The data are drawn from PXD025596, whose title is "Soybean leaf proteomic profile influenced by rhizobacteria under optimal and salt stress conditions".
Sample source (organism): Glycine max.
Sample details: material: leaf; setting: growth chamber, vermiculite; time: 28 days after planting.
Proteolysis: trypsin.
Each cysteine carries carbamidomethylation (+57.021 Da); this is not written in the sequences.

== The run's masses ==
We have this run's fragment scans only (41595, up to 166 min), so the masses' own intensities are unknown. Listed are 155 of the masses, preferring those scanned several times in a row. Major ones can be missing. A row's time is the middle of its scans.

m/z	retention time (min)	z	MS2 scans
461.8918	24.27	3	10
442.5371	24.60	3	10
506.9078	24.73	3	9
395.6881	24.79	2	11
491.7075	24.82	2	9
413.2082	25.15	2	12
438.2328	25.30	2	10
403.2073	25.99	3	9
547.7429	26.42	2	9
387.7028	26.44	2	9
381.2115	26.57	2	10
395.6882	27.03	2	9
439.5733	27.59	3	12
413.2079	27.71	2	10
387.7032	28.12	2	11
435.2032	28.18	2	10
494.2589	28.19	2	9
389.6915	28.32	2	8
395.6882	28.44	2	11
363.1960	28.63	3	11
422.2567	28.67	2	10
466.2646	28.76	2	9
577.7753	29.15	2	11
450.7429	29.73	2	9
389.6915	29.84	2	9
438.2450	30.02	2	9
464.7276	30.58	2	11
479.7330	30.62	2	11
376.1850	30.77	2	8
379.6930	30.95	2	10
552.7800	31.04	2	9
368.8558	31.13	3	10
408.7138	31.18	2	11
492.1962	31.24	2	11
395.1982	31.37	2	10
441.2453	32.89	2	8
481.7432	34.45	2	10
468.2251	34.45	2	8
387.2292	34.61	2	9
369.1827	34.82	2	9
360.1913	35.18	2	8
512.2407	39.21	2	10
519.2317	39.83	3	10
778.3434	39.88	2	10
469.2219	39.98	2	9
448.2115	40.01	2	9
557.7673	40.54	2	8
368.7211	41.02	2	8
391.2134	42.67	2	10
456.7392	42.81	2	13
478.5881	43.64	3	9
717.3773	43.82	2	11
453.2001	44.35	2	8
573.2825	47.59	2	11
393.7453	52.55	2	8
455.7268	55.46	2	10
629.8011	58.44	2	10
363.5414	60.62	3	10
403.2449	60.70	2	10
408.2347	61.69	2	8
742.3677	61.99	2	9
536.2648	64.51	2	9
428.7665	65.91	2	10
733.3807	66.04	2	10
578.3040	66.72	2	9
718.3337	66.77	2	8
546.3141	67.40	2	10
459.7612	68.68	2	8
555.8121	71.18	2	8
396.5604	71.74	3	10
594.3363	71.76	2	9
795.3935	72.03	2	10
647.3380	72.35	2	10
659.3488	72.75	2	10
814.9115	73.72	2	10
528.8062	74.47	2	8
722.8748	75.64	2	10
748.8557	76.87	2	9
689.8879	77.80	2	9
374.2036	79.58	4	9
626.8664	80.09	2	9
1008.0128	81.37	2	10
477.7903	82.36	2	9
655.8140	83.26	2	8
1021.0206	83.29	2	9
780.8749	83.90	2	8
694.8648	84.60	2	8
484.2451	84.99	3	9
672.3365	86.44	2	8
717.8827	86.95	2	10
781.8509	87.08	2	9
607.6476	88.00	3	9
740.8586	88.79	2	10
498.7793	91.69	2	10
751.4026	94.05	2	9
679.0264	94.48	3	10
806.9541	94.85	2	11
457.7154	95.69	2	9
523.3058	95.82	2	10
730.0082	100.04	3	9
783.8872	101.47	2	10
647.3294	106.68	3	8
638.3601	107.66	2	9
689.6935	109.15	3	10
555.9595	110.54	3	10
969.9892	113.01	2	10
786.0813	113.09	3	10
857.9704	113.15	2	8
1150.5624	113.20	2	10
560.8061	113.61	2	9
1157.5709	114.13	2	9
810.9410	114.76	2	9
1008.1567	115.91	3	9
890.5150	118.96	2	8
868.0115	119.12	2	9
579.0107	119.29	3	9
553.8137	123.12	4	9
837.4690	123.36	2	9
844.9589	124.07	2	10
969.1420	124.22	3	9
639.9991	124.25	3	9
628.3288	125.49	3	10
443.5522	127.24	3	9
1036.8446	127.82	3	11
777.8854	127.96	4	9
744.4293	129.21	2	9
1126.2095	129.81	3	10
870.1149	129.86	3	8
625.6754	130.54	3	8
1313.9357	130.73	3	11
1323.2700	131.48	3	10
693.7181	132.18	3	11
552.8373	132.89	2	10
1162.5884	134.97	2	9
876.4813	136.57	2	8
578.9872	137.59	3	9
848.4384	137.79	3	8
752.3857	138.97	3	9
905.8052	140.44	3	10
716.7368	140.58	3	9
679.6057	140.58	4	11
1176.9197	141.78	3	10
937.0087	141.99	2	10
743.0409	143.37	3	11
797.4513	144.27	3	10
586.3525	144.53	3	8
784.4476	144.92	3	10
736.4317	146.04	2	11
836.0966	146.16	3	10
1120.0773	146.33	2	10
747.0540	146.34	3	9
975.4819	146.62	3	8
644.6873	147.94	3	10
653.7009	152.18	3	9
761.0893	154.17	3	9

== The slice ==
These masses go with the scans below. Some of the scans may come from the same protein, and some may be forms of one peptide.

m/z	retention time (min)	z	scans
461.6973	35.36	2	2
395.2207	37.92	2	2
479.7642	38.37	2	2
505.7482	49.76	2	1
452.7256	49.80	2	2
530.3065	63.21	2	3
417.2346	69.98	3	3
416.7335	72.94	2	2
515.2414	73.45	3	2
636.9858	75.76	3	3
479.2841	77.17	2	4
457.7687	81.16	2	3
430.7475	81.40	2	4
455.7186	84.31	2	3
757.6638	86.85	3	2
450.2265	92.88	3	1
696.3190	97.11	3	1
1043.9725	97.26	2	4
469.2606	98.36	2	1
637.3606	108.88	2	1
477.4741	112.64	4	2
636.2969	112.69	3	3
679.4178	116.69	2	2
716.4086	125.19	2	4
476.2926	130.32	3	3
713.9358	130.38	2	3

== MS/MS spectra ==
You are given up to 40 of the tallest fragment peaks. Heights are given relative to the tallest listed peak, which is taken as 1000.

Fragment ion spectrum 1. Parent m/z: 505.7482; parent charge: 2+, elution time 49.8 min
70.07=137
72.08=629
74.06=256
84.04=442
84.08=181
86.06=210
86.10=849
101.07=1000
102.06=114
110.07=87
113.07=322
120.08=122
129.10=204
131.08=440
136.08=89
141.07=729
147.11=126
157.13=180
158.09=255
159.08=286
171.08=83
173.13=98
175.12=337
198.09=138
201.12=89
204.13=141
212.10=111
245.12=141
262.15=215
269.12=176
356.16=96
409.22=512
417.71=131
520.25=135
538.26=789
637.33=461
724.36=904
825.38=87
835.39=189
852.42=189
Putative IDs:
- GTQSVEFSR (prob. 0.99)
Annotation:
175.12  y1 +R
262.15  y2 +S
409.22  y3 +F
538.26  y4 +E
637.33  y5 +V
724.36  y6 +S
852.42  y7 +Q
159.08  b2 +GT
158.09  y1-NH3
245.12  y2-NH3
520.25  y4-H2O
835.39  y7-NH3
417.71  y7-H2O^2
141.07  b2-H2O
269.12  b3-H2O
356.16  b4-H2O
131.08  a2
72.08  immonium V
74.06  immonium T
84.04  immonium E-H2O
101.07  immonium Q
102.06  immonium E
120.08  immonium F

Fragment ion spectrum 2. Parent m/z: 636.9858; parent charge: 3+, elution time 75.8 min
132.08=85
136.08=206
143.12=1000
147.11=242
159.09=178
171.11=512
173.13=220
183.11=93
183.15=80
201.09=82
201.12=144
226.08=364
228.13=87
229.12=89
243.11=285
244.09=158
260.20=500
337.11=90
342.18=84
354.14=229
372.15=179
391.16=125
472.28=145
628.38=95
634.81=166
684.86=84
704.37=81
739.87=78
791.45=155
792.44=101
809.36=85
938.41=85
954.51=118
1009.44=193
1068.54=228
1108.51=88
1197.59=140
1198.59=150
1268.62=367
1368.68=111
Putative IDs:
- AVENQVAENYYRPDLK (prob. 0.99)
Annotation:
147.11  y1 +K
260.20  y2 +L
472.28  y4 +PD
628.38  y5 +R
791.45  y6 +Y
954.51  y7 +Y
1068.54  y8 +N
1197.59  y9 +E
1268.62  y10 +A
634.81  y10^2
171.11  b2 +AV
739.87  y12-NH3^2
938.41  b9-NH3
143.12  a2
201.09  int. AE
201.12  int. VE-CO
226.08  int. EN-H2O
228.13  int. QV
229.12  int. VE
243.11  int. NQ
244.09  int. EN
342.18  int. NQV
354.14  int. ENQ-H2O
372.15  int. ENQ
136.08  immonium Y
1198.59  y9 isotope

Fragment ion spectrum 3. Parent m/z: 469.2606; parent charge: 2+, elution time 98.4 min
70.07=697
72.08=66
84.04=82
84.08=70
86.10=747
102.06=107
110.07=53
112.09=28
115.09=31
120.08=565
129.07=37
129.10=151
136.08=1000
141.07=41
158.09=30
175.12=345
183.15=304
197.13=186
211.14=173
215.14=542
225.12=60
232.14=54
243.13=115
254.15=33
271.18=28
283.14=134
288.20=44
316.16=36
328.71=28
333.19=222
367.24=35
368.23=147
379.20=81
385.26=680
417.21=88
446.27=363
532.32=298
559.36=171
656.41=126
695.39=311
Putative IDs:
- ELYFPLR (prob. 0.99)
Annotation:
175.12  y1 +R
288.20  y2 +L
385.26  y3 +P
532.32  y4 +F
695.39  y5 +Y
243.13  b2 +EL
158.09  y1-NH3
271.18  y2-NH3
367.24  y3-H2O
368.23  y3-NH3
225.12  b2-H2O
102.06  a1
215.14  a2
183.15  int. PL-CO
211.14  int. PL
70.07  immonium P
84.04  immonium E-H2O
86.10  immonium L/I
112.09  immonium R-NH3
120.08  immonium F
136.08  immonium Y

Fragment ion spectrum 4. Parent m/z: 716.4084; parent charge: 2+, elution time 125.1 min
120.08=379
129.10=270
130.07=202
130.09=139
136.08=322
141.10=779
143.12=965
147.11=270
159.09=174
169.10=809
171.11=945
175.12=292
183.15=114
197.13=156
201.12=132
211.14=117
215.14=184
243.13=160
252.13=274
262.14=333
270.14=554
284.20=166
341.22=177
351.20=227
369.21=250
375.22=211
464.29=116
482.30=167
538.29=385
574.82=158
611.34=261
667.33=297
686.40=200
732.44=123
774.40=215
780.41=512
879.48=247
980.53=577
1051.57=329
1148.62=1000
Putative IDs:
- GIIPATVLEYLDK (prob. 0.99)
Annotation:
147.11  y1 +K
262.14  y2 +D
375.22  y3 +L
538.29  y4 +Y
667.33  y5 +E
780.41  y6 +L
879.48  y7 +V
980.53  y8 +T
1051.57  y9 +A
1148.62  y10 +P
574.82  y10^2
171.11  b2 +GI
284.20  b3 +I
129.10  y1-H2O
130.09  y1-NH3
143.12  a2
141.10  int. PA-CO
169.10  int. PA
183.15  int. IP-CO
201.12  int. TV
211.14  int. IP
215.14  int. LE-CO
243.13  int. LE
252.13  int. PAT-H2O
270.14  int. PAT
369.21  int. PATV
482.30  int. PATVL
611.34  int. PATVLE
136.08  immonium Y

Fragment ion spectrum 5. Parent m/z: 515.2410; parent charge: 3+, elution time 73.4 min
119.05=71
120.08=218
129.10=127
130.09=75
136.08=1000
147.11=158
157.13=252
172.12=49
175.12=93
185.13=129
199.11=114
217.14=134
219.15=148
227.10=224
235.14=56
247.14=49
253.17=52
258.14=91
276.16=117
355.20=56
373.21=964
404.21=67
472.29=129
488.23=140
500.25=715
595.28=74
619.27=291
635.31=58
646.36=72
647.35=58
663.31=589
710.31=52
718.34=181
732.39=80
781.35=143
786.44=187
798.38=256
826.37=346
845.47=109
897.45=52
Putative IDs:
- LRDDYYVMDPEK (prob. 0.99)
Annotation:
147.11  y1 +K
276.16  y2 +E
373.21  y3 +P
488.23  y4 +D
619.27  y5 +M
718.34  y6 +V
500.25  b4
663.31  b5 +Y
826.37  b6 +Y
129.10  y1-H2O
130.09  y1-NH3
258.14  y2-H2O
355.20  y3-H2O
253.17  b2-NH3
635.31  a5
798.38  a6
199.11  int. PE-CO
227.10  int. PE
136.08  immonium Y

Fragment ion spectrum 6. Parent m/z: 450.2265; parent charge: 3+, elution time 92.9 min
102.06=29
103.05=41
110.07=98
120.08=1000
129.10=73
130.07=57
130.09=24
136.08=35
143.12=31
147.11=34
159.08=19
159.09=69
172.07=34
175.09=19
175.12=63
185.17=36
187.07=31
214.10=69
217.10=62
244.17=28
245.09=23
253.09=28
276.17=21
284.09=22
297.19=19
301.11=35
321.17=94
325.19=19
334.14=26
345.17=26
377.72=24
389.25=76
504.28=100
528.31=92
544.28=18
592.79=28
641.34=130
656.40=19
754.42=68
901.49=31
Putative IDs:
- FNGEFLHDITR (prob. 0.99)
Annotation:
175.12  y1 +R
276.17  y2 +T
389.25  y3 +I
504.28  y4 +D
641.34  y5 +H
321.17  y5^2
754.42  y6 +L
377.72  y6^2
901.49  y7 +F
544.28  y9^2 +GE
592.79  y10-NH3^2
245.09  b2-NH3
159.08  int. GE-CO
172.07  int. NG
187.07  int. GE
253.09  int. HD
301.11  int. NGE
334.14  int. GEF
102.06  immonium E
110.07  immonium H
120.08  immonium F

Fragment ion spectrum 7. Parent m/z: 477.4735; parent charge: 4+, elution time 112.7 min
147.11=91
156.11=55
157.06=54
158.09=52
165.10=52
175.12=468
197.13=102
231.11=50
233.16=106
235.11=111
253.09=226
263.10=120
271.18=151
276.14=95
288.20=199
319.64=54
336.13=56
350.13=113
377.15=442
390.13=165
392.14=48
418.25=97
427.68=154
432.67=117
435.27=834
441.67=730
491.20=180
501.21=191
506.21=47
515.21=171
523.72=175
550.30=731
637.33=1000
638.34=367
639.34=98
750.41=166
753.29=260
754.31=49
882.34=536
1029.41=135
Putative IDs:
- DHTHFDEFQISDFLR (prob. 0.99)
Annotation:
175.12  y1 +R
288.20  y2 +L
435.27  y3 +F
550.30  y4 +D
637.33  y5 +S
750.41  y6 +I
253.09  b2 +DH
491.20  b4 +TH
319.64  b5^2 +F
753.29  b6 +D
377.15  b6^2
882.34  b7 +E
441.67  b7^2
1029.41  b8 +F
515.21  b8^2
158.09  y1-NH3
271.18  y2-NH3
418.25  y3-NH3
336.13  b3-H2O
432.67  b7-H2O^2
506.21  b8-H2O^2
235.11  int. FD-CO
263.10  int. FD
276.14  int. FQ
350.13  int. SDF
392.14  int. FDE
501.21  int. THFD

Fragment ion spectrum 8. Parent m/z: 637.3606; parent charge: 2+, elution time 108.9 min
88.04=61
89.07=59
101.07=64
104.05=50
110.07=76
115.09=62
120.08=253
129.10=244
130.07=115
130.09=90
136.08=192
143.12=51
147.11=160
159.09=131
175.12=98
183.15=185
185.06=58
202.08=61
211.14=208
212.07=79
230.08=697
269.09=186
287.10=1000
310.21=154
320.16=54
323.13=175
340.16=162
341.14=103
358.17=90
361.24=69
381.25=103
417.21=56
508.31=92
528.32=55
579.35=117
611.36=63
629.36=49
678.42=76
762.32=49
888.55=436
Putative IDs:
- DNGVPLVAFTLK (prob. 0.99)
Annotation:
147.11  y1 +K
361.24  y3 +TL
508.31  y4 +F
579.35  y5 +A
678.42  y6 +V
888.55  y8 +PL
230.08  b2 +DN
287.10  b3 +G
129.10  y1-H2O
130.09  y1-NH3
212.07  b2-H2O
269.09  b3-H2O
88.04  a1
202.08  a2
183.15  int. PL-CO
211.14  int. PL
310.21  int. VPL
320.16  int. AFT
381.25  int. PLVA
528.32  int. PLVAF
629.36  int. PLVAFT
120.08  immonium F

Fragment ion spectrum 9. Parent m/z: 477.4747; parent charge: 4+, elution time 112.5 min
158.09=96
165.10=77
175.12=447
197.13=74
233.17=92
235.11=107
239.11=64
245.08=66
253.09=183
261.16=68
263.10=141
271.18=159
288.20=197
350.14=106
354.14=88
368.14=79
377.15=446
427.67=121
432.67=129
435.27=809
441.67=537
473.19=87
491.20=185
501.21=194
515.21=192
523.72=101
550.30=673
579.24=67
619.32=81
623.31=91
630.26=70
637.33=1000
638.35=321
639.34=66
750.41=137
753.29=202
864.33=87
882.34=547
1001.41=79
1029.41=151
Same precursor as scan 7 and at about the same time. Recurring here: that scan's b8, b8^2, y1, y2, y3, y4, y5 and y6.
Putative IDs:
- DHTHFDEFQISDFLR (prob. 0.99)
Annotation:
175.12  y1 +R
288.20  y2 +L
435.27  y3 +F
550.30  y4 +D
637.33  y5 +S
750.41  y6 +I
253.09  b2 +DH
354.14  b3 +T
491.20  b4 +H
753.29  b6 +FD
377.15  b6^2
882.34  b7 +E
441.67  b7^2
1029.41  b8 +F
515.21  b8^2
579.24  b9^2 +Q
158.09  y1-NH3
271.18  y2-NH3
619.32  y5-H2O
473.19  b4-H2O
368.14  b6-H2O^2
864.33  b7-H2O
432.67  b7-H2O^2
1001.41  a8
233.17  int. FL-CO
235.11  int. FD-CO
239.11  int. HT
245.08  int. DE
261.16  int. FL
263.10  int. FD
350.14  int. SDF
501.21  int. THFD

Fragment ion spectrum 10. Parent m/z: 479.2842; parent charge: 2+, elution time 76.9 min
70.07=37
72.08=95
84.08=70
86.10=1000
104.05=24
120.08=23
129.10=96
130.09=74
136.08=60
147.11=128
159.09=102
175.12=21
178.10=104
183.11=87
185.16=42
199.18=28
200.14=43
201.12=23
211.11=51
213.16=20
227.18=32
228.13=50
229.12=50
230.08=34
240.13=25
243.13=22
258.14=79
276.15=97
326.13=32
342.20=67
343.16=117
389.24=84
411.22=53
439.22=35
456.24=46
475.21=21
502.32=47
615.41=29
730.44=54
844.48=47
Putative IDs:
- LNDLLIEK (prob. 0.95)
- LNDLLLEK (prob. 0.05)
Annotation (best match):
147.11  y1 +K
276.15  y2 +E
389.24  y3 +I
502.32  y4 +L
615.41  y5 +L
730.44  y6 +D
844.48  y7 +N
228.13  b2 +LN
343.16  b3 +D
456.24  b4 +L
129.10  y1-H2O
130.09  y1-NH3
258.14  y2-H2O
211.11  b2-NH3
326.13  b3-NH3
439.22  b4-NH3
200.14  a2
199.18  int. LL-CO
201.12  int. DL-CO
227.18  int. LL
229.12  int. DL
230.08  int. ND
243.13  int. IE
342.20  int. DLL
84.08  immonium K-NH3
86.10  immonium L/I

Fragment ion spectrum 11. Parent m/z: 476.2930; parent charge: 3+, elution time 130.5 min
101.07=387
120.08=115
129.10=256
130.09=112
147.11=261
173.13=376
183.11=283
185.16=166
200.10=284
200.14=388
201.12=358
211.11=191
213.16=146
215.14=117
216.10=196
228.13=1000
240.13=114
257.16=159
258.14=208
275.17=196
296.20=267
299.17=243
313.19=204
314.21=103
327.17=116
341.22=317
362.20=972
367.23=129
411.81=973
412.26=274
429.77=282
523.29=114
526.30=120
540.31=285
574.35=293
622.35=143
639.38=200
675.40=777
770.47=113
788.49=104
Putative IDs:
- LNIAQVLTVISQK (prob. 0.99)
Annotation:
147.11  y1 +K
275.17  y2 +Q
362.20  y3 +S
574.35  y5 +VI
675.40  y6 +T
788.49  y7 +L
228.13  b2 +LN
341.22  b3 +I
412.26  b4 +A
540.31  b5 +Q
639.38  b6 +V
129.10  y1-H2O
130.09  y1-NH3
257.16  y2-H2O
258.14  y2-NH3
770.47  y7-H2O
211.11  b2-NH3
523.29  b5-NH3
622.35  b6-NH3
200.14  a2
173.13  int. TV-CO
183.11  int. TV-H2O
185.16  int. VL-CO
200.10  int. AQ
201.12  int. TV
213.16  int. VL
215.14  int. LT
216.10  int. SQ
296.20  int. VLT-H2O
299.17  int. NIA
313.19  int. IAQ
314.21  int. VLT
101.07  immonium Q

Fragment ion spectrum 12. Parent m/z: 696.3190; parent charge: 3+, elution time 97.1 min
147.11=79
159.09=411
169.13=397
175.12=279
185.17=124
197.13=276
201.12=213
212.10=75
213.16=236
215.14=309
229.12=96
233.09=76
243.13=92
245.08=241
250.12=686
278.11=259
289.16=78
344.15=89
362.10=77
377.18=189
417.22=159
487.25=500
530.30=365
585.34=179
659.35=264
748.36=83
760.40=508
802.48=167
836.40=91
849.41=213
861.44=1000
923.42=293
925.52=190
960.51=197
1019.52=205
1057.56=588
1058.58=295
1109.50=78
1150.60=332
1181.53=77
Putative IDs:
- NYVDMDEYPVTTELQNR (prob. 0.99)
Annotation:
175.12  y1 +R
289.16  y2 +N
417.22  y3 +Q
530.30  y4 +L
659.35  y5 +E
760.40  y6 +T
861.44  y7 +T
960.51  y8 +V
1057.56  y9 +P
278.11  b2 +NY
377.18  b3 +V
250.12  a2
169.13  int. PV-CO
197.13  int. PV
201.12  int. VT
245.08  int. DE
362.10  int. DMD
Looks chimeric with: ELMGLTGGFPGGEK, 2+, precursor 696.85. Ions: y1 147.11, b2 243.13, y5 487.25, y8 748.36, y9 849.41, y11 1019.52

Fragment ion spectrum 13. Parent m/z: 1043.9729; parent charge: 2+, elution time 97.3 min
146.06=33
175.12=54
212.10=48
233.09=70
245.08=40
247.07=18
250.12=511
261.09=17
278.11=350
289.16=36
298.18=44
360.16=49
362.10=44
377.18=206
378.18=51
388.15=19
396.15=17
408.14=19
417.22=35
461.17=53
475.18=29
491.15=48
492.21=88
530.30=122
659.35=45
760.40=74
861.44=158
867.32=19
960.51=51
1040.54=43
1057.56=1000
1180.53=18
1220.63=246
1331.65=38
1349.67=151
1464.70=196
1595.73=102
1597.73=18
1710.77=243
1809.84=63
Same neutral mass as scan 12, at another charge and at about the same time. The peaks in common include scan 12's y2, y3, y4, y5, y6, y7, y8 and y9.
Putative IDs:
- NYVDMDEYPVTTELQNR (prob. 0.99)
Annotation:
175.12  y1 +R
289.16  y2 +N
417.22  y3 +Q
530.30  y4 +L
659.35  y5 +E
760.40  y6 +T
861.44  y7 +T
960.51  y8 +V
1057.56  y9 +P
1220.63  y10 +Y
1349.67  y11 +E
1464.70  y12 +D
1595.73  y13 +M
1710.77  y14 +D
1809.84  y15 +V
278.11  b2 +NY
377.18  b3 +V
492.21  b4 +D
867.32  b7 +MDE
1040.54  y9-NH3
1331.65  y11-H2O
261.09  b2-NH3
360.16  b3-NH3
475.18  b4-NH3
250.12  a2
245.08  int. DE
247.07  int. DM
298.18  int. PVT
362.10  int. DMD
408.14  int. DEY
461.17  int. VDMD

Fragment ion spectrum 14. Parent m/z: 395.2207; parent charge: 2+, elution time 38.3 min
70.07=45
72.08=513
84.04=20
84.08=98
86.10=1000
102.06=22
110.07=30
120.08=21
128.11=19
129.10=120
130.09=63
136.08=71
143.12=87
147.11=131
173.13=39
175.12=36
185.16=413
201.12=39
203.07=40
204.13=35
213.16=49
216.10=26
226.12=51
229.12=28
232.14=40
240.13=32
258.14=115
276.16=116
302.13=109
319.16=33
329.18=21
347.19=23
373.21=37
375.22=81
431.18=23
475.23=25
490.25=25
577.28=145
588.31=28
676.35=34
Putative IDs:
- LVSDVEK (prob. 0.99)
Annotation:
147.11  y1 +K
276.16  y2 +E
375.22  y3 +V
490.25  y4 +D
577.28  y5 +S
676.35  y6 +V
213.16  b2 +LV
129.10  y1-H2O
130.09  y1-NH3
258.14  y2-H2O
185.16  a2
201.12  int. VE-CO
203.07  int. SD
229.12  int. VE
302.13  int. VSD
431.18  int. SDVE
72.08  immonium V
84.04  immonium E-H2O
84.08  immonium K-NH3
86.10  immonium L/I
102.06  immonium E

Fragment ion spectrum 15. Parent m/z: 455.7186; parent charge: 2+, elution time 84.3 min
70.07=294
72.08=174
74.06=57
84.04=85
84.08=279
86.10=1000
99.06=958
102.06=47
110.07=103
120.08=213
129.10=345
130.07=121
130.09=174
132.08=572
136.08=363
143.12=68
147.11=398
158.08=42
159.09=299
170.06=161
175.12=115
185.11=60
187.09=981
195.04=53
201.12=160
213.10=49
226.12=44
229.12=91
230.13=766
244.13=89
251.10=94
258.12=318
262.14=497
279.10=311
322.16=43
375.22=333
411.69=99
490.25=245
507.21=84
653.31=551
Putative IDs:
- AWYDLDK (prob. 0.99)
Annotation:
147.11  y1 +K
262.14  y2 +D
375.22  y3 +L
490.25  y4 +D
653.31  y5 +Y
258.12  b2 +AW
129.10  y1-H2O
130.09  y1-NH3
244.13  y2-H2O
411.69  y6-NH3^2
230.13  a2
201.12  int. DL-CO
229.12  int. DL
251.10  int. YD-CO
279.10  int. YD
507.21  int. YDLD
84.08  immonium K-NH3
86.10  immonium L/I
136.08  immonium Y
159.09  immonium W

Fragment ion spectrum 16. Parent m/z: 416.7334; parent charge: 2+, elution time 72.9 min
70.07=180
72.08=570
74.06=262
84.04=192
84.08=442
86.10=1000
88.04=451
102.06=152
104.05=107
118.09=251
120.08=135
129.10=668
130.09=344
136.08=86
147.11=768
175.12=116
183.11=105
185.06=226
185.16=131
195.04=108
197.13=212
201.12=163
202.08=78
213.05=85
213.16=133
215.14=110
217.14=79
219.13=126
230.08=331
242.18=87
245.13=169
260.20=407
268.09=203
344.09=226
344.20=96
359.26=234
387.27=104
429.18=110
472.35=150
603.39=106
Putative IDs:
- DNMLVLK (prob. 0.99)
Annotation:
147.11  y1 +K
260.20  y2 +L
359.26  y3 +V
472.35  y4 +L
603.39  y5 +M
230.08  b2 +DN
129.10  y1-H2O
130.09  y1-NH3
242.18  y2-H2O
213.05  b2-NH3
344.09  b3-NH3
88.04  a1
202.08  a2
185.16  int. LV-CO
213.16  int. LV
217.14  int. ML-CO
245.13  int. ML
344.20  int. MLV
72.08  immonium V
84.08  immonium K-NH3
86.10  immonium L/I
104.05  immonium M

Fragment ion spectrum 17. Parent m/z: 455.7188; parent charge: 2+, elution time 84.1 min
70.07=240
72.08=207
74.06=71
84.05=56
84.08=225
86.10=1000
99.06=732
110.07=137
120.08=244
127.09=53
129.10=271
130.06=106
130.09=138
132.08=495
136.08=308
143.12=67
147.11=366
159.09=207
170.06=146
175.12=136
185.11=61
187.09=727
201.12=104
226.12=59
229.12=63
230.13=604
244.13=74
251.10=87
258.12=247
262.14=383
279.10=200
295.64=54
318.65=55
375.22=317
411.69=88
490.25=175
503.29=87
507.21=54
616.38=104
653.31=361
Same precursor as scan 15 and at about the same time. The peaks in common include that scan's b2, y1, y2, y3, y4 and y5.
Putative IDs:
- AWYDLDK (prob. 0.99)
Annotation:
147.11  y1 +K
262.14  y2 +D
375.22  y3 +L
490.25  y4 +D
653.31  y5 +Y
258.12  b2 +AW
129.10  y1-H2O
130.09  y1-NH3
244.13  y2-H2O
318.65  y5-NH3^2
411.69  y6-NH3^2
230.13  a2
201.12  int. DL-CO
229.12  int. DL
251.10  int. YD-CO
279.10  int. YD
507.21  int. YDLD
84.08  immonium K-NH3
86.10  immonium L/I
136.08  immonium Y
159.09  immonium W

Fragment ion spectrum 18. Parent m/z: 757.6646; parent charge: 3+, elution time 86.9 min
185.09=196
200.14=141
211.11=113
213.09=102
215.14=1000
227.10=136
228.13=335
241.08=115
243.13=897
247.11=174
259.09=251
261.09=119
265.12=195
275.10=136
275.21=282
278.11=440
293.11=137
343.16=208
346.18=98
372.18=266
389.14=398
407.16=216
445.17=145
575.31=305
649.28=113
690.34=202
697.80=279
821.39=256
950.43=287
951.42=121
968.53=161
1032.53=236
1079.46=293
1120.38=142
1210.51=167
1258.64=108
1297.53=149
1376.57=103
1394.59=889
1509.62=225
Putative IDs:
- IEEYNLDPSMEEMDNADKK (prob. 0.99)
Annotation:
275.21  y2 +KK
575.31  y5 +NAD
690.34  y6 +D
821.39  y7 +M
950.43  y8 +E
1079.46  y9 +E
1210.51  y10 +M
1297.53  y11 +S
1394.59  y12 +P
697.80  y12^2
1509.62  y13 +D
243.13  b2 +IE
372.18  b3 +E
649.28  b5 +YN
1376.57  y12-H2O
215.14  a2
185.09  int. PS
200.14  int. NL-CO
213.09  int. DP
228.13  int. NL
241.08  int. EE-H2O
259.09  int. EE
261.09  int. ME
265.12  int. EY-CO
275.10  int. EY-H2O
278.11  int. YN
293.11  int. EY
343.16  int. NLD
389.14  int. EYN-H2O
407.16  int. EYN
445.17  int. PSME

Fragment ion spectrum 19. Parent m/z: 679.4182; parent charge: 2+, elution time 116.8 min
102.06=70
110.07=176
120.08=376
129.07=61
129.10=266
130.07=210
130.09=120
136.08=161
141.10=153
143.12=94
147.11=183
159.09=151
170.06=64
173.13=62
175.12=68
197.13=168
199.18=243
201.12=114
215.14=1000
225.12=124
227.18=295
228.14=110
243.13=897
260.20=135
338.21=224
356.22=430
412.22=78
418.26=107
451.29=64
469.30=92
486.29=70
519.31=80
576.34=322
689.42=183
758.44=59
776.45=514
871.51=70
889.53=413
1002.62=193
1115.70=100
Putative IDs:
- EILLLSLGTGTIK (prob. 0.99)
Annotation:
147.11  y1 +K
260.20  y2 +I
418.26  y4 +GT
519.31  y5 +T
576.34  y6 +G
689.42  y7 +L
776.45  y8 +S
889.53  y9 +L
1002.62  y10 +L
1115.70  y11 +L
243.13  b2 +EI
356.22  b3 +L
469.30  b4 +L
129.10  y1-H2O
130.09  y1-NH3
758.44  y8-H2O
225.12  b2-H2O
338.21  b3-H2O
451.29  b4-H2O
102.06  a1
215.14  a2
173.13  int. LS-CO
199.18  int. IL-CO
201.12  int. LS
227.18  int. IL

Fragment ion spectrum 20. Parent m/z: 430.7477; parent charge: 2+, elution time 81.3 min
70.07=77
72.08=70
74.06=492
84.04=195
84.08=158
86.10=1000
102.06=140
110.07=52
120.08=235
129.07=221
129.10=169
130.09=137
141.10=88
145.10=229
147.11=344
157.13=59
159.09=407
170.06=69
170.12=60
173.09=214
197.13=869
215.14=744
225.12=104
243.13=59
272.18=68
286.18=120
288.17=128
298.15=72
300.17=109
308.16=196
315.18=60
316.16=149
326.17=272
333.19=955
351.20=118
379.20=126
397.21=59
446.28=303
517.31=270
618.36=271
Putative IDs:
- EITAIWK (prob. 0.99)
Annotation:
147.11  y1 +K
333.19  y2 +W
446.28  y3 +I
517.31  y4 +A
618.36  y5 +T
243.13  b2 +EI
129.10  y1-H2O
130.09  y1-NH3
315.18  y2-H2O
316.16  y2-NH3
225.12  b2-H2O
326.17  b3-H2O
397.21  b4-H2O
102.06  a1
215.14  a2
145.10  int. TA-CO
173.09  int. TA
272.18  int. IW-CO
286.18  int. ITA
300.17  int. IW
74.06  immonium T
84.04  immonium E-H2O
84.08  immonium K-NH3
86.10  immonium L/I
159.09  immonium W

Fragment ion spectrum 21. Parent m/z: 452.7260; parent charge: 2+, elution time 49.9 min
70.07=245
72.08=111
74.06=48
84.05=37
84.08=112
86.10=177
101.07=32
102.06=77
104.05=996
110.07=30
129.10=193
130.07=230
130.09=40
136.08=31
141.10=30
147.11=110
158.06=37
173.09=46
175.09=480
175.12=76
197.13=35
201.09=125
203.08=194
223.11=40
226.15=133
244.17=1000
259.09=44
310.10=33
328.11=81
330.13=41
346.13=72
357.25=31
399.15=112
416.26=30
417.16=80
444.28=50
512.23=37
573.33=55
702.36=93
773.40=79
Putative IDs:
- MAEESIPK (prob. 0.99)
Annotation:
147.11  y1 +K
244.17  y2 +P
357.25  y3 +I
444.28  y4 +S
573.33  y5 +E
702.36  y6 +E
773.40  y7 +A
203.08  b2 +MA
129.10  y1-H2O
130.09  y1-NH3
226.15  y2-H2O
175.09  a2
173.09  int. AE-CO
201.09  int. AE
259.09  int. EE
328.11  int. EES-H2O
330.13  int. AEE
346.13  int. EES
417.16  int. AEES
70.07  immonium P
84.05  immonium E-H2O
84.08  immonium K-NH3
86.10  immonium L/I
102.06  immonium E
104.05  immonium M

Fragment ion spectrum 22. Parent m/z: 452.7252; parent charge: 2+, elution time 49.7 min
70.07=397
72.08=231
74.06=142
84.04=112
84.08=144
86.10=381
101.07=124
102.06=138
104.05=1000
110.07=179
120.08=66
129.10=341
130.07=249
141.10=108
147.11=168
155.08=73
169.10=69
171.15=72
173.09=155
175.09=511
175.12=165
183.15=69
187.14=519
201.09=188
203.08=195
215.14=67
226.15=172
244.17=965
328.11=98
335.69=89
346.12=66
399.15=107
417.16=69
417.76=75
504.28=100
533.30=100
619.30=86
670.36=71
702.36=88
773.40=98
Same precursor as scan 21 and at about the same time. Shared peaks include scan 21's b2, y1, y2, y6 and y7.
Putative IDs:
- MAEESIPK (prob. 0.98)
Annotation:
147.11  y1 +K
244.17  y2 +P
702.36  y6
773.40  y7 +A
203.08  b2 +MA
129.10  y1-H2O
226.15  y2-H2O
175.09  a2
173.09  int. AE-CO
201.09  int. AE
328.11  int. EES-H2O
346.12  int. EES
417.16  int. AEES
70.07  immonium P
84.04  immonium E-H2O
84.08  immonium K-NH3
86.10  immonium L/I
102.06  immonium E
104.05  immonium M

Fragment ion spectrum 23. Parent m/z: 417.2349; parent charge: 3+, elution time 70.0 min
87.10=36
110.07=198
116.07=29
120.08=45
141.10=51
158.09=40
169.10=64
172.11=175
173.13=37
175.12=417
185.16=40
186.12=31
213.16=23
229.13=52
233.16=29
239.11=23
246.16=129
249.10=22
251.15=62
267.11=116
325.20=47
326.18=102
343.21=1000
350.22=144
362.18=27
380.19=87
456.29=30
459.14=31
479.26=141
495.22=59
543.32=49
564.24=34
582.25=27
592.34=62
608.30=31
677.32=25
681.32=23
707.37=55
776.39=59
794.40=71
Putative IDs:
- VLHELDSLPAR (prob. 0.99)
Annotation:
175.12  y1 +R
246.16  y2 +A
343.21  y3 +P
172.11  y3^2
456.29  y4 +L
543.32  y5 +S
213.16  b2 +VL
350.22  b3 +H
479.26  b4 +E
592.34  b5 +L
707.37  b6 +D
794.40  b7 +S
158.09  y1-NH3
229.13  y2-NH3
325.20  y3-H2O
326.18  y3-NH3
776.39  b7-H2O
185.16  a2
141.10  int. PA-CO
169.10  int. PA
239.11  int. HE-CO
249.10  int. HE-H2O
251.15  int. LH
267.11  int. HE
362.18  int. LHE-H2O
380.19  int. LHE
495.22  int. HELD
110.07  immonium H

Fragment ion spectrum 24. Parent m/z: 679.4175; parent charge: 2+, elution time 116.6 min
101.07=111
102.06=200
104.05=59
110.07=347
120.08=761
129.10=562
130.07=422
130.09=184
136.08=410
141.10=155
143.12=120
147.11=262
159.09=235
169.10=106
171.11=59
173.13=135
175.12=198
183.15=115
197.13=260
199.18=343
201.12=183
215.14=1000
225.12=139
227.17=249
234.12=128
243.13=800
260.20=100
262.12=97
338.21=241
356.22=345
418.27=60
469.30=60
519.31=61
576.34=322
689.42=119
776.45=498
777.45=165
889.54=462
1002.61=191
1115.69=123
The same precursor as scan 19 and at about the same time. Recurring here: scan 19's y4, y5, y6, y7, y8, y9, y10 and y11.
Putative IDs:
- EILLLSLGTGTIK (prob. 0.99)
Annotation:
147.11  y1 +K
260.20  y2 +I
418.27  y4 +GT
519.31  y5 +T
576.34  y6 +G
689.42  y7 +L
776.45  y8 +S
889.54  y9 +L
1002.61  y10 +L
1115.69  y11 +L
243.13  b2 +EI
356.22  b3 +L
469.30  b4 +L
129.10  y1-H2O
130.09  y1-NH3
225.12  b2-H2O
338.21  b3-H2O
102.06  a1
215.14  a2
143.12  int. LG-CO
171.11  int. LG
173.13  int. LS-CO
199.18  int. IL-CO
201.12  int. LS
227.17  int. IL

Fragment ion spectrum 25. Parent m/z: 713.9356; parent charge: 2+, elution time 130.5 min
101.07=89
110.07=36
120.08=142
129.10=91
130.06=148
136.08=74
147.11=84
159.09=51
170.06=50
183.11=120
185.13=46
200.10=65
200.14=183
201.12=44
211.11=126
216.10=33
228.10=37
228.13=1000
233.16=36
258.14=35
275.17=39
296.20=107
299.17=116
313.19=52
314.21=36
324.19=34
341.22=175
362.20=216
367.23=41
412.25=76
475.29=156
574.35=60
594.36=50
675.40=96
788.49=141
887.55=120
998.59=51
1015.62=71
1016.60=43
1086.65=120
Same neutral mass as scan 11, in a different charge state and at about the same time. Shared peaks include that scan's b3, b4, y1, y2, y3, y5, y6 and y7.
Putative IDs:
- LNIAQVLTVISQK (prob. 0.99)
Annotation:
147.11  y1 +K
275.17  y2 +Q
362.20  y3 +S
475.29  y4 +I
574.35  y5 +V
675.40  y6 +T
788.49  y7 +L
887.55  y8 +V
1015.62  y9 +Q
1086.65  y10 +A
228.13  b2 +LN
341.22  b3 +I
412.25  b4 +A
129.10  y1-H2O
258.14  y2-NH3
998.59  y9-NH3
211.11  b2-NH3
324.19  b3-NH3
200.14  a2
183.11  int. TV-H2O
185.13  int. IA
200.10  int. AQ
201.12  int. TV
216.10  int. SQ
296.20  int. VLT-H2O
299.17  int. NIA
313.19  int. IAQ
314.21  int. VLT
101.07  immonium Q

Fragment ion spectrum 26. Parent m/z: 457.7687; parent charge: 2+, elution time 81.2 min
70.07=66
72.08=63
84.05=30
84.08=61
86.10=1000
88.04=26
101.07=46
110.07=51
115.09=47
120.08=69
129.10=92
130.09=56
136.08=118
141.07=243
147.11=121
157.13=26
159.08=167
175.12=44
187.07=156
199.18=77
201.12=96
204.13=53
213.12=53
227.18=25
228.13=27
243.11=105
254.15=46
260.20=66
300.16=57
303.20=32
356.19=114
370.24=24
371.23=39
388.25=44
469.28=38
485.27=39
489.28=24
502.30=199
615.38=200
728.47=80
Putative IDs:
- ADLLNQLK (prob. 0.99)
Annotation:
147.11  y1 +K
260.20  y2 +L
388.25  y3 +Q
502.30  y4 +N
615.38  y5 +L
728.47  y6 +L
187.07  b2 +AD
300.16  b3 +L
129.10  y1-H2O
130.09  y1-NH3
370.24  y3-H2O
371.23  y3-NH3
485.27  y4-NH3
159.08  a2
199.18  int. LL-CO
227.18  int. LL
228.13  int. LN
243.11  int. NQ
356.19  int. LNQ
469.28  int. LLNQ
84.05  immonium Q-NH3
84.08  immonium K-NH3
86.10  immonium L/I
88.04  immonium D
101.07  immonium Q

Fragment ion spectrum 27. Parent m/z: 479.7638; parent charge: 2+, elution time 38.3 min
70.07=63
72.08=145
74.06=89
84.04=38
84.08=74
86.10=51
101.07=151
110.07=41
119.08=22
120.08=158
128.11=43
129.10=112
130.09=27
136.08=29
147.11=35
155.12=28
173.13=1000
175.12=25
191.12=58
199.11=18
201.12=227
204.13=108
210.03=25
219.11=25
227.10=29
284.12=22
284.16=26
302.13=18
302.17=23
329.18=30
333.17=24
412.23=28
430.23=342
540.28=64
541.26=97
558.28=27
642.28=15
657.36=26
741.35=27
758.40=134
Putative IDs:
- TVTVQPEGK (prob. 0.99)
Annotation:
147.11  y1 +K
204.13  y2 +G
333.17  y3 +E
430.23  y4 +P
558.28  y5 +Q
657.36  y6 +V
329.18  y6^2
758.40  y7 +T
201.12  b2 +TV
302.17  b3 +T
129.10  y1-H2O
130.09  y1-NH3
540.28  y5-H2O
541.26  y5-NH3
284.16  b3-H2O
74.06  a1
173.13  a2
199.11  int. PE-CO
227.10  int. PE
284.12  int. PEG
70.07  immonium P
72.08  immonium V
84.04  immonium E-H2O
84.08  immonium K-NH3
101.07  immonium Q

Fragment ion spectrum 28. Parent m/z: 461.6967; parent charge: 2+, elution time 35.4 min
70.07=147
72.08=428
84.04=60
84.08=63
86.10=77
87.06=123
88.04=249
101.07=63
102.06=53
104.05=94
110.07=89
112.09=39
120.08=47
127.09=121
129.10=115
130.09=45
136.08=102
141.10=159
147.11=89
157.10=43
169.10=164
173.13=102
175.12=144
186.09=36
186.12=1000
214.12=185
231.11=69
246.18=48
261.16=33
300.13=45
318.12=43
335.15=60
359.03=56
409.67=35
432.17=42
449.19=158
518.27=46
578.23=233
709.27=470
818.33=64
Putative IDs:
- NVMENCR (prob. 0.99)
Annotation:
175.12  y1 +R
335.15  y2 +C
449.19  y3 +N
578.23  y4 +E
709.27  y5 +M
214.12  b2 +NV
318.12  y2-NH3
432.17  y3-NH3
87.06  a1
186.12  a2
72.08  immonium V
84.04  immonium E-H2O
102.06  immonium E
104.05  immonium M
112.09  immonium R-NH3

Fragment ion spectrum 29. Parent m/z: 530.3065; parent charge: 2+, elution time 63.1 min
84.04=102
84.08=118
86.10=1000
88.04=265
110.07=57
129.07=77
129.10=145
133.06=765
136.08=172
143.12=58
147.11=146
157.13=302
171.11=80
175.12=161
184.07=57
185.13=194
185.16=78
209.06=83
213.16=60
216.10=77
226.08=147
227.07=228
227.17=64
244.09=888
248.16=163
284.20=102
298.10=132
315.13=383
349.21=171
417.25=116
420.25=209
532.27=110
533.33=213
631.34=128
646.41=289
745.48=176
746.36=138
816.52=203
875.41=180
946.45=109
Putative IDs:
- DQAVLLATTK (prob. 0.99)
Annotation:
147.11  y1 +K
248.16  y2 +T
349.21  y3 +T
420.25  y4 +A
533.33  y5 +L
646.41  y6 +L
745.48  y7 +V
816.52  y8 +A
244.09  b2 +DQ
315.13  b3 +A
129.10  y1-H2O
226.08  b2-H2O
227.07  b2-NH3
298.10  b3-NH3
88.04  a1
216.10  a2
143.12  int. AV-CO
157.13  int. LA-CO
171.11  int. AV
185.13  int. LA
185.16  int. VL-CO
213.16  int. VL
227.17  int. LL
284.20  int. AVL
84.04  immonium Q-NH3
84.08  immonium K-NH3
86.10  immonium L/I

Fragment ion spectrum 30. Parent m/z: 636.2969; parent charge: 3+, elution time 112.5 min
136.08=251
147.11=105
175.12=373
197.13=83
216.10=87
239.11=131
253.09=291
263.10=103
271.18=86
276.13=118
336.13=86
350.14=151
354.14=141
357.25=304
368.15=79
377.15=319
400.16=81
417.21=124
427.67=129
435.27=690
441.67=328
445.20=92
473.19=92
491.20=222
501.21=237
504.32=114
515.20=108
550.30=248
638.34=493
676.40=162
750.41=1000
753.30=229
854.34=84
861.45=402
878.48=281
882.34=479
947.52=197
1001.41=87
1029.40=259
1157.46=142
The same neutral mass as scan 9, at another charge and at about the same time. Recurring here: scan 9's b7, b7^2, b8, b8^2, y1, y3, y4 and y6.
Putative IDs:
- DHTHFDEFQISDFLR (prob. 0.99)
Annotation:
175.12  y1 +R
435.27  y3 +FL
550.30  y4 +D
750.41  y6 +IS
878.48  y7 +Q
253.09  b2 +DH
354.14  b3 +T
491.20  b4 +H
753.30  b6 +FD
377.15  b6^2
882.34  b7 +E
441.67  b7^2
1029.40  b8 +F
515.20  b8^2
1157.46  b9 +Q
271.18  y2-NH3
861.45  y7-NH3
336.13  b3-H2O
473.19  b4-H2O
368.15  b6-H2O^2
854.34  a7
1001.41  a8
239.11  int. HT
263.10  int. FD
276.13  int. FQ
350.14  int. SDF
400.16  int. HFD
501.21  int. THFD

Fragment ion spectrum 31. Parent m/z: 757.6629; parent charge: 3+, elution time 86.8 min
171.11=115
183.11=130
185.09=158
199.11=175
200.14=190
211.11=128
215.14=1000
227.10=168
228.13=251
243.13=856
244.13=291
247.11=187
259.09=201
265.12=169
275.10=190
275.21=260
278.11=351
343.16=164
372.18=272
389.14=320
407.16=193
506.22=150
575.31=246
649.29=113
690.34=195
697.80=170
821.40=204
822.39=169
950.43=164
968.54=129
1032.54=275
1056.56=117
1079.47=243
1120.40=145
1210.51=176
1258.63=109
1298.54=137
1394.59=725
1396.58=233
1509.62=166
The same precursor as scan 18 and at about the same time. The peaks in common include that scan's y6, y7, y8, y9, y10, y12, y12^2 and y13.
Putative IDs:
- IEEYNLDPSMEEMDNADKK (prob. 0.99)
Annotation:
275.21  y2 +KK
575.31  y5 +NAD
690.34  y6 +D
821.40  y7 +M
950.43  y8 +E
1079.47  y9 +E
1210.51  y10 +M
1394.59  y12 +PS
697.80  y12^2
1509.62  y13 +D
243.13  b2 +IE
372.18  b3 +E
649.29  b5 +YN
215.14  a2
185.09  int. PS
200.14  int. NL-CO
228.13  int. NL
244.13  int. DK
259.09  int. EE
278.11  int. YN
343.16  int. NLD
389.14  int. EYN-H2O
407.16  int. EYN
506.22  int. YNLD

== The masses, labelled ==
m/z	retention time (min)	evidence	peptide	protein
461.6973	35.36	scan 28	NVMENCR	GAD
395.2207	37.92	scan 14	LVSDVEK	GAD
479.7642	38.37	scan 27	TVTVQPEGK	Ribosomal eL28/Mak16 domain-containing protein (C6SY73)
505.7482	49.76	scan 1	GTQSVEFSR	Ribosomal eL28/Mak16 domain-containing protein (C6SY73)
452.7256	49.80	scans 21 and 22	MAEESIPK	GAD
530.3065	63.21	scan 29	DQAVLLATTK	Ribosomal eL28/Mak16 domain-containing protein (C6SY73)
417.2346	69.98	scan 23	VLHELDSLPAR	GAD
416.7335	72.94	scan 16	DNMLVLK	GAD
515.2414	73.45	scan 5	LRDDYYVMDPEK	GAD
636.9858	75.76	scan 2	AVENQVAENYYRPDLK	Ribosomal eL28/Mak16 domain-containing protein (C6SY73)
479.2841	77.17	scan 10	LNDLLIEK	GAD
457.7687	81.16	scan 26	ADLLNQLK	60S ribosomal protein L35 (C6SW56)
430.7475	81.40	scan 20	EITAIWK	GAD
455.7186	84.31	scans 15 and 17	AWYDLDK	Patatin (I1KJJ3)
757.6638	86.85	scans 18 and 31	IEEYNLDPSMEEMDNADKK	Patatin (I1KJJ3)
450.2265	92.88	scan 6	FNGEFLHDITR	Patatin (I1KJJ3)
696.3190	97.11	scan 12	NYVDMDEYPVTTELQNR	GAD
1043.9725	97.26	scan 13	NYVDMDEYPVTTELQNR	GAD
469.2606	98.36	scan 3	ELYFPLR	60S ribosomal protein L35 (C6SW56)
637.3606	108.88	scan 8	DNGVPLVAFTLK	GAD
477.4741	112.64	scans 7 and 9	DHTHFDEFQISDFLR	GAD
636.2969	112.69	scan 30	DHTHFDEFQISDFLR	GAD
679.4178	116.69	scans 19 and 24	EILLLSLGTGTIK	Patatin (I1KJJ3)
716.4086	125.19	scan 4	GIIPATVLEYLDK	Patatin (I1KJJ3)
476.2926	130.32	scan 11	LNIAQVLTVISQK	60S ribosomal protein L35 (C6SW56)
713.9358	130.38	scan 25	LNIAQVLTVISQK	60S ribosomal protein L35 (C6SW56)

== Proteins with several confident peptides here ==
- Scans 1, 2, 27 and 29: 4 peptides of Ribosomal eL28/Mak16 domain-containing protein (LOC100499921, C6SY73). These scans cover residues 27-35, 56-74 and 100-115 of its 150 residues.
- Scans 3, 11, 25 and 26: 3 peptides of 60S ribosomal protein L35 (LOC100305671, C6SW56). These scans cover residues 15-22, 52-64 and 111-117 of its 123 residues.
- Scans 4, 6, 15, 17, 18, 19, 24 and 31: 5 peptides of Patatin (LOC100802647, I1KJJ3). These scans cover residues 47-59, 124-130, 134-144, 243-255 and 310-328 of its 407 residues.
- Scans 5, 7, 8, 9, 10, 12, 13, 14, 16, 20, 21, 22, 23, 28 and 30: 11 peptides of Glutamate decarboxylase (GAD, A8C8H5). These scans cover residues 32-39, 83-99, 183-194, 224-231, 342-355, 370-396, 433-450 and 480-486 of its 503 residues.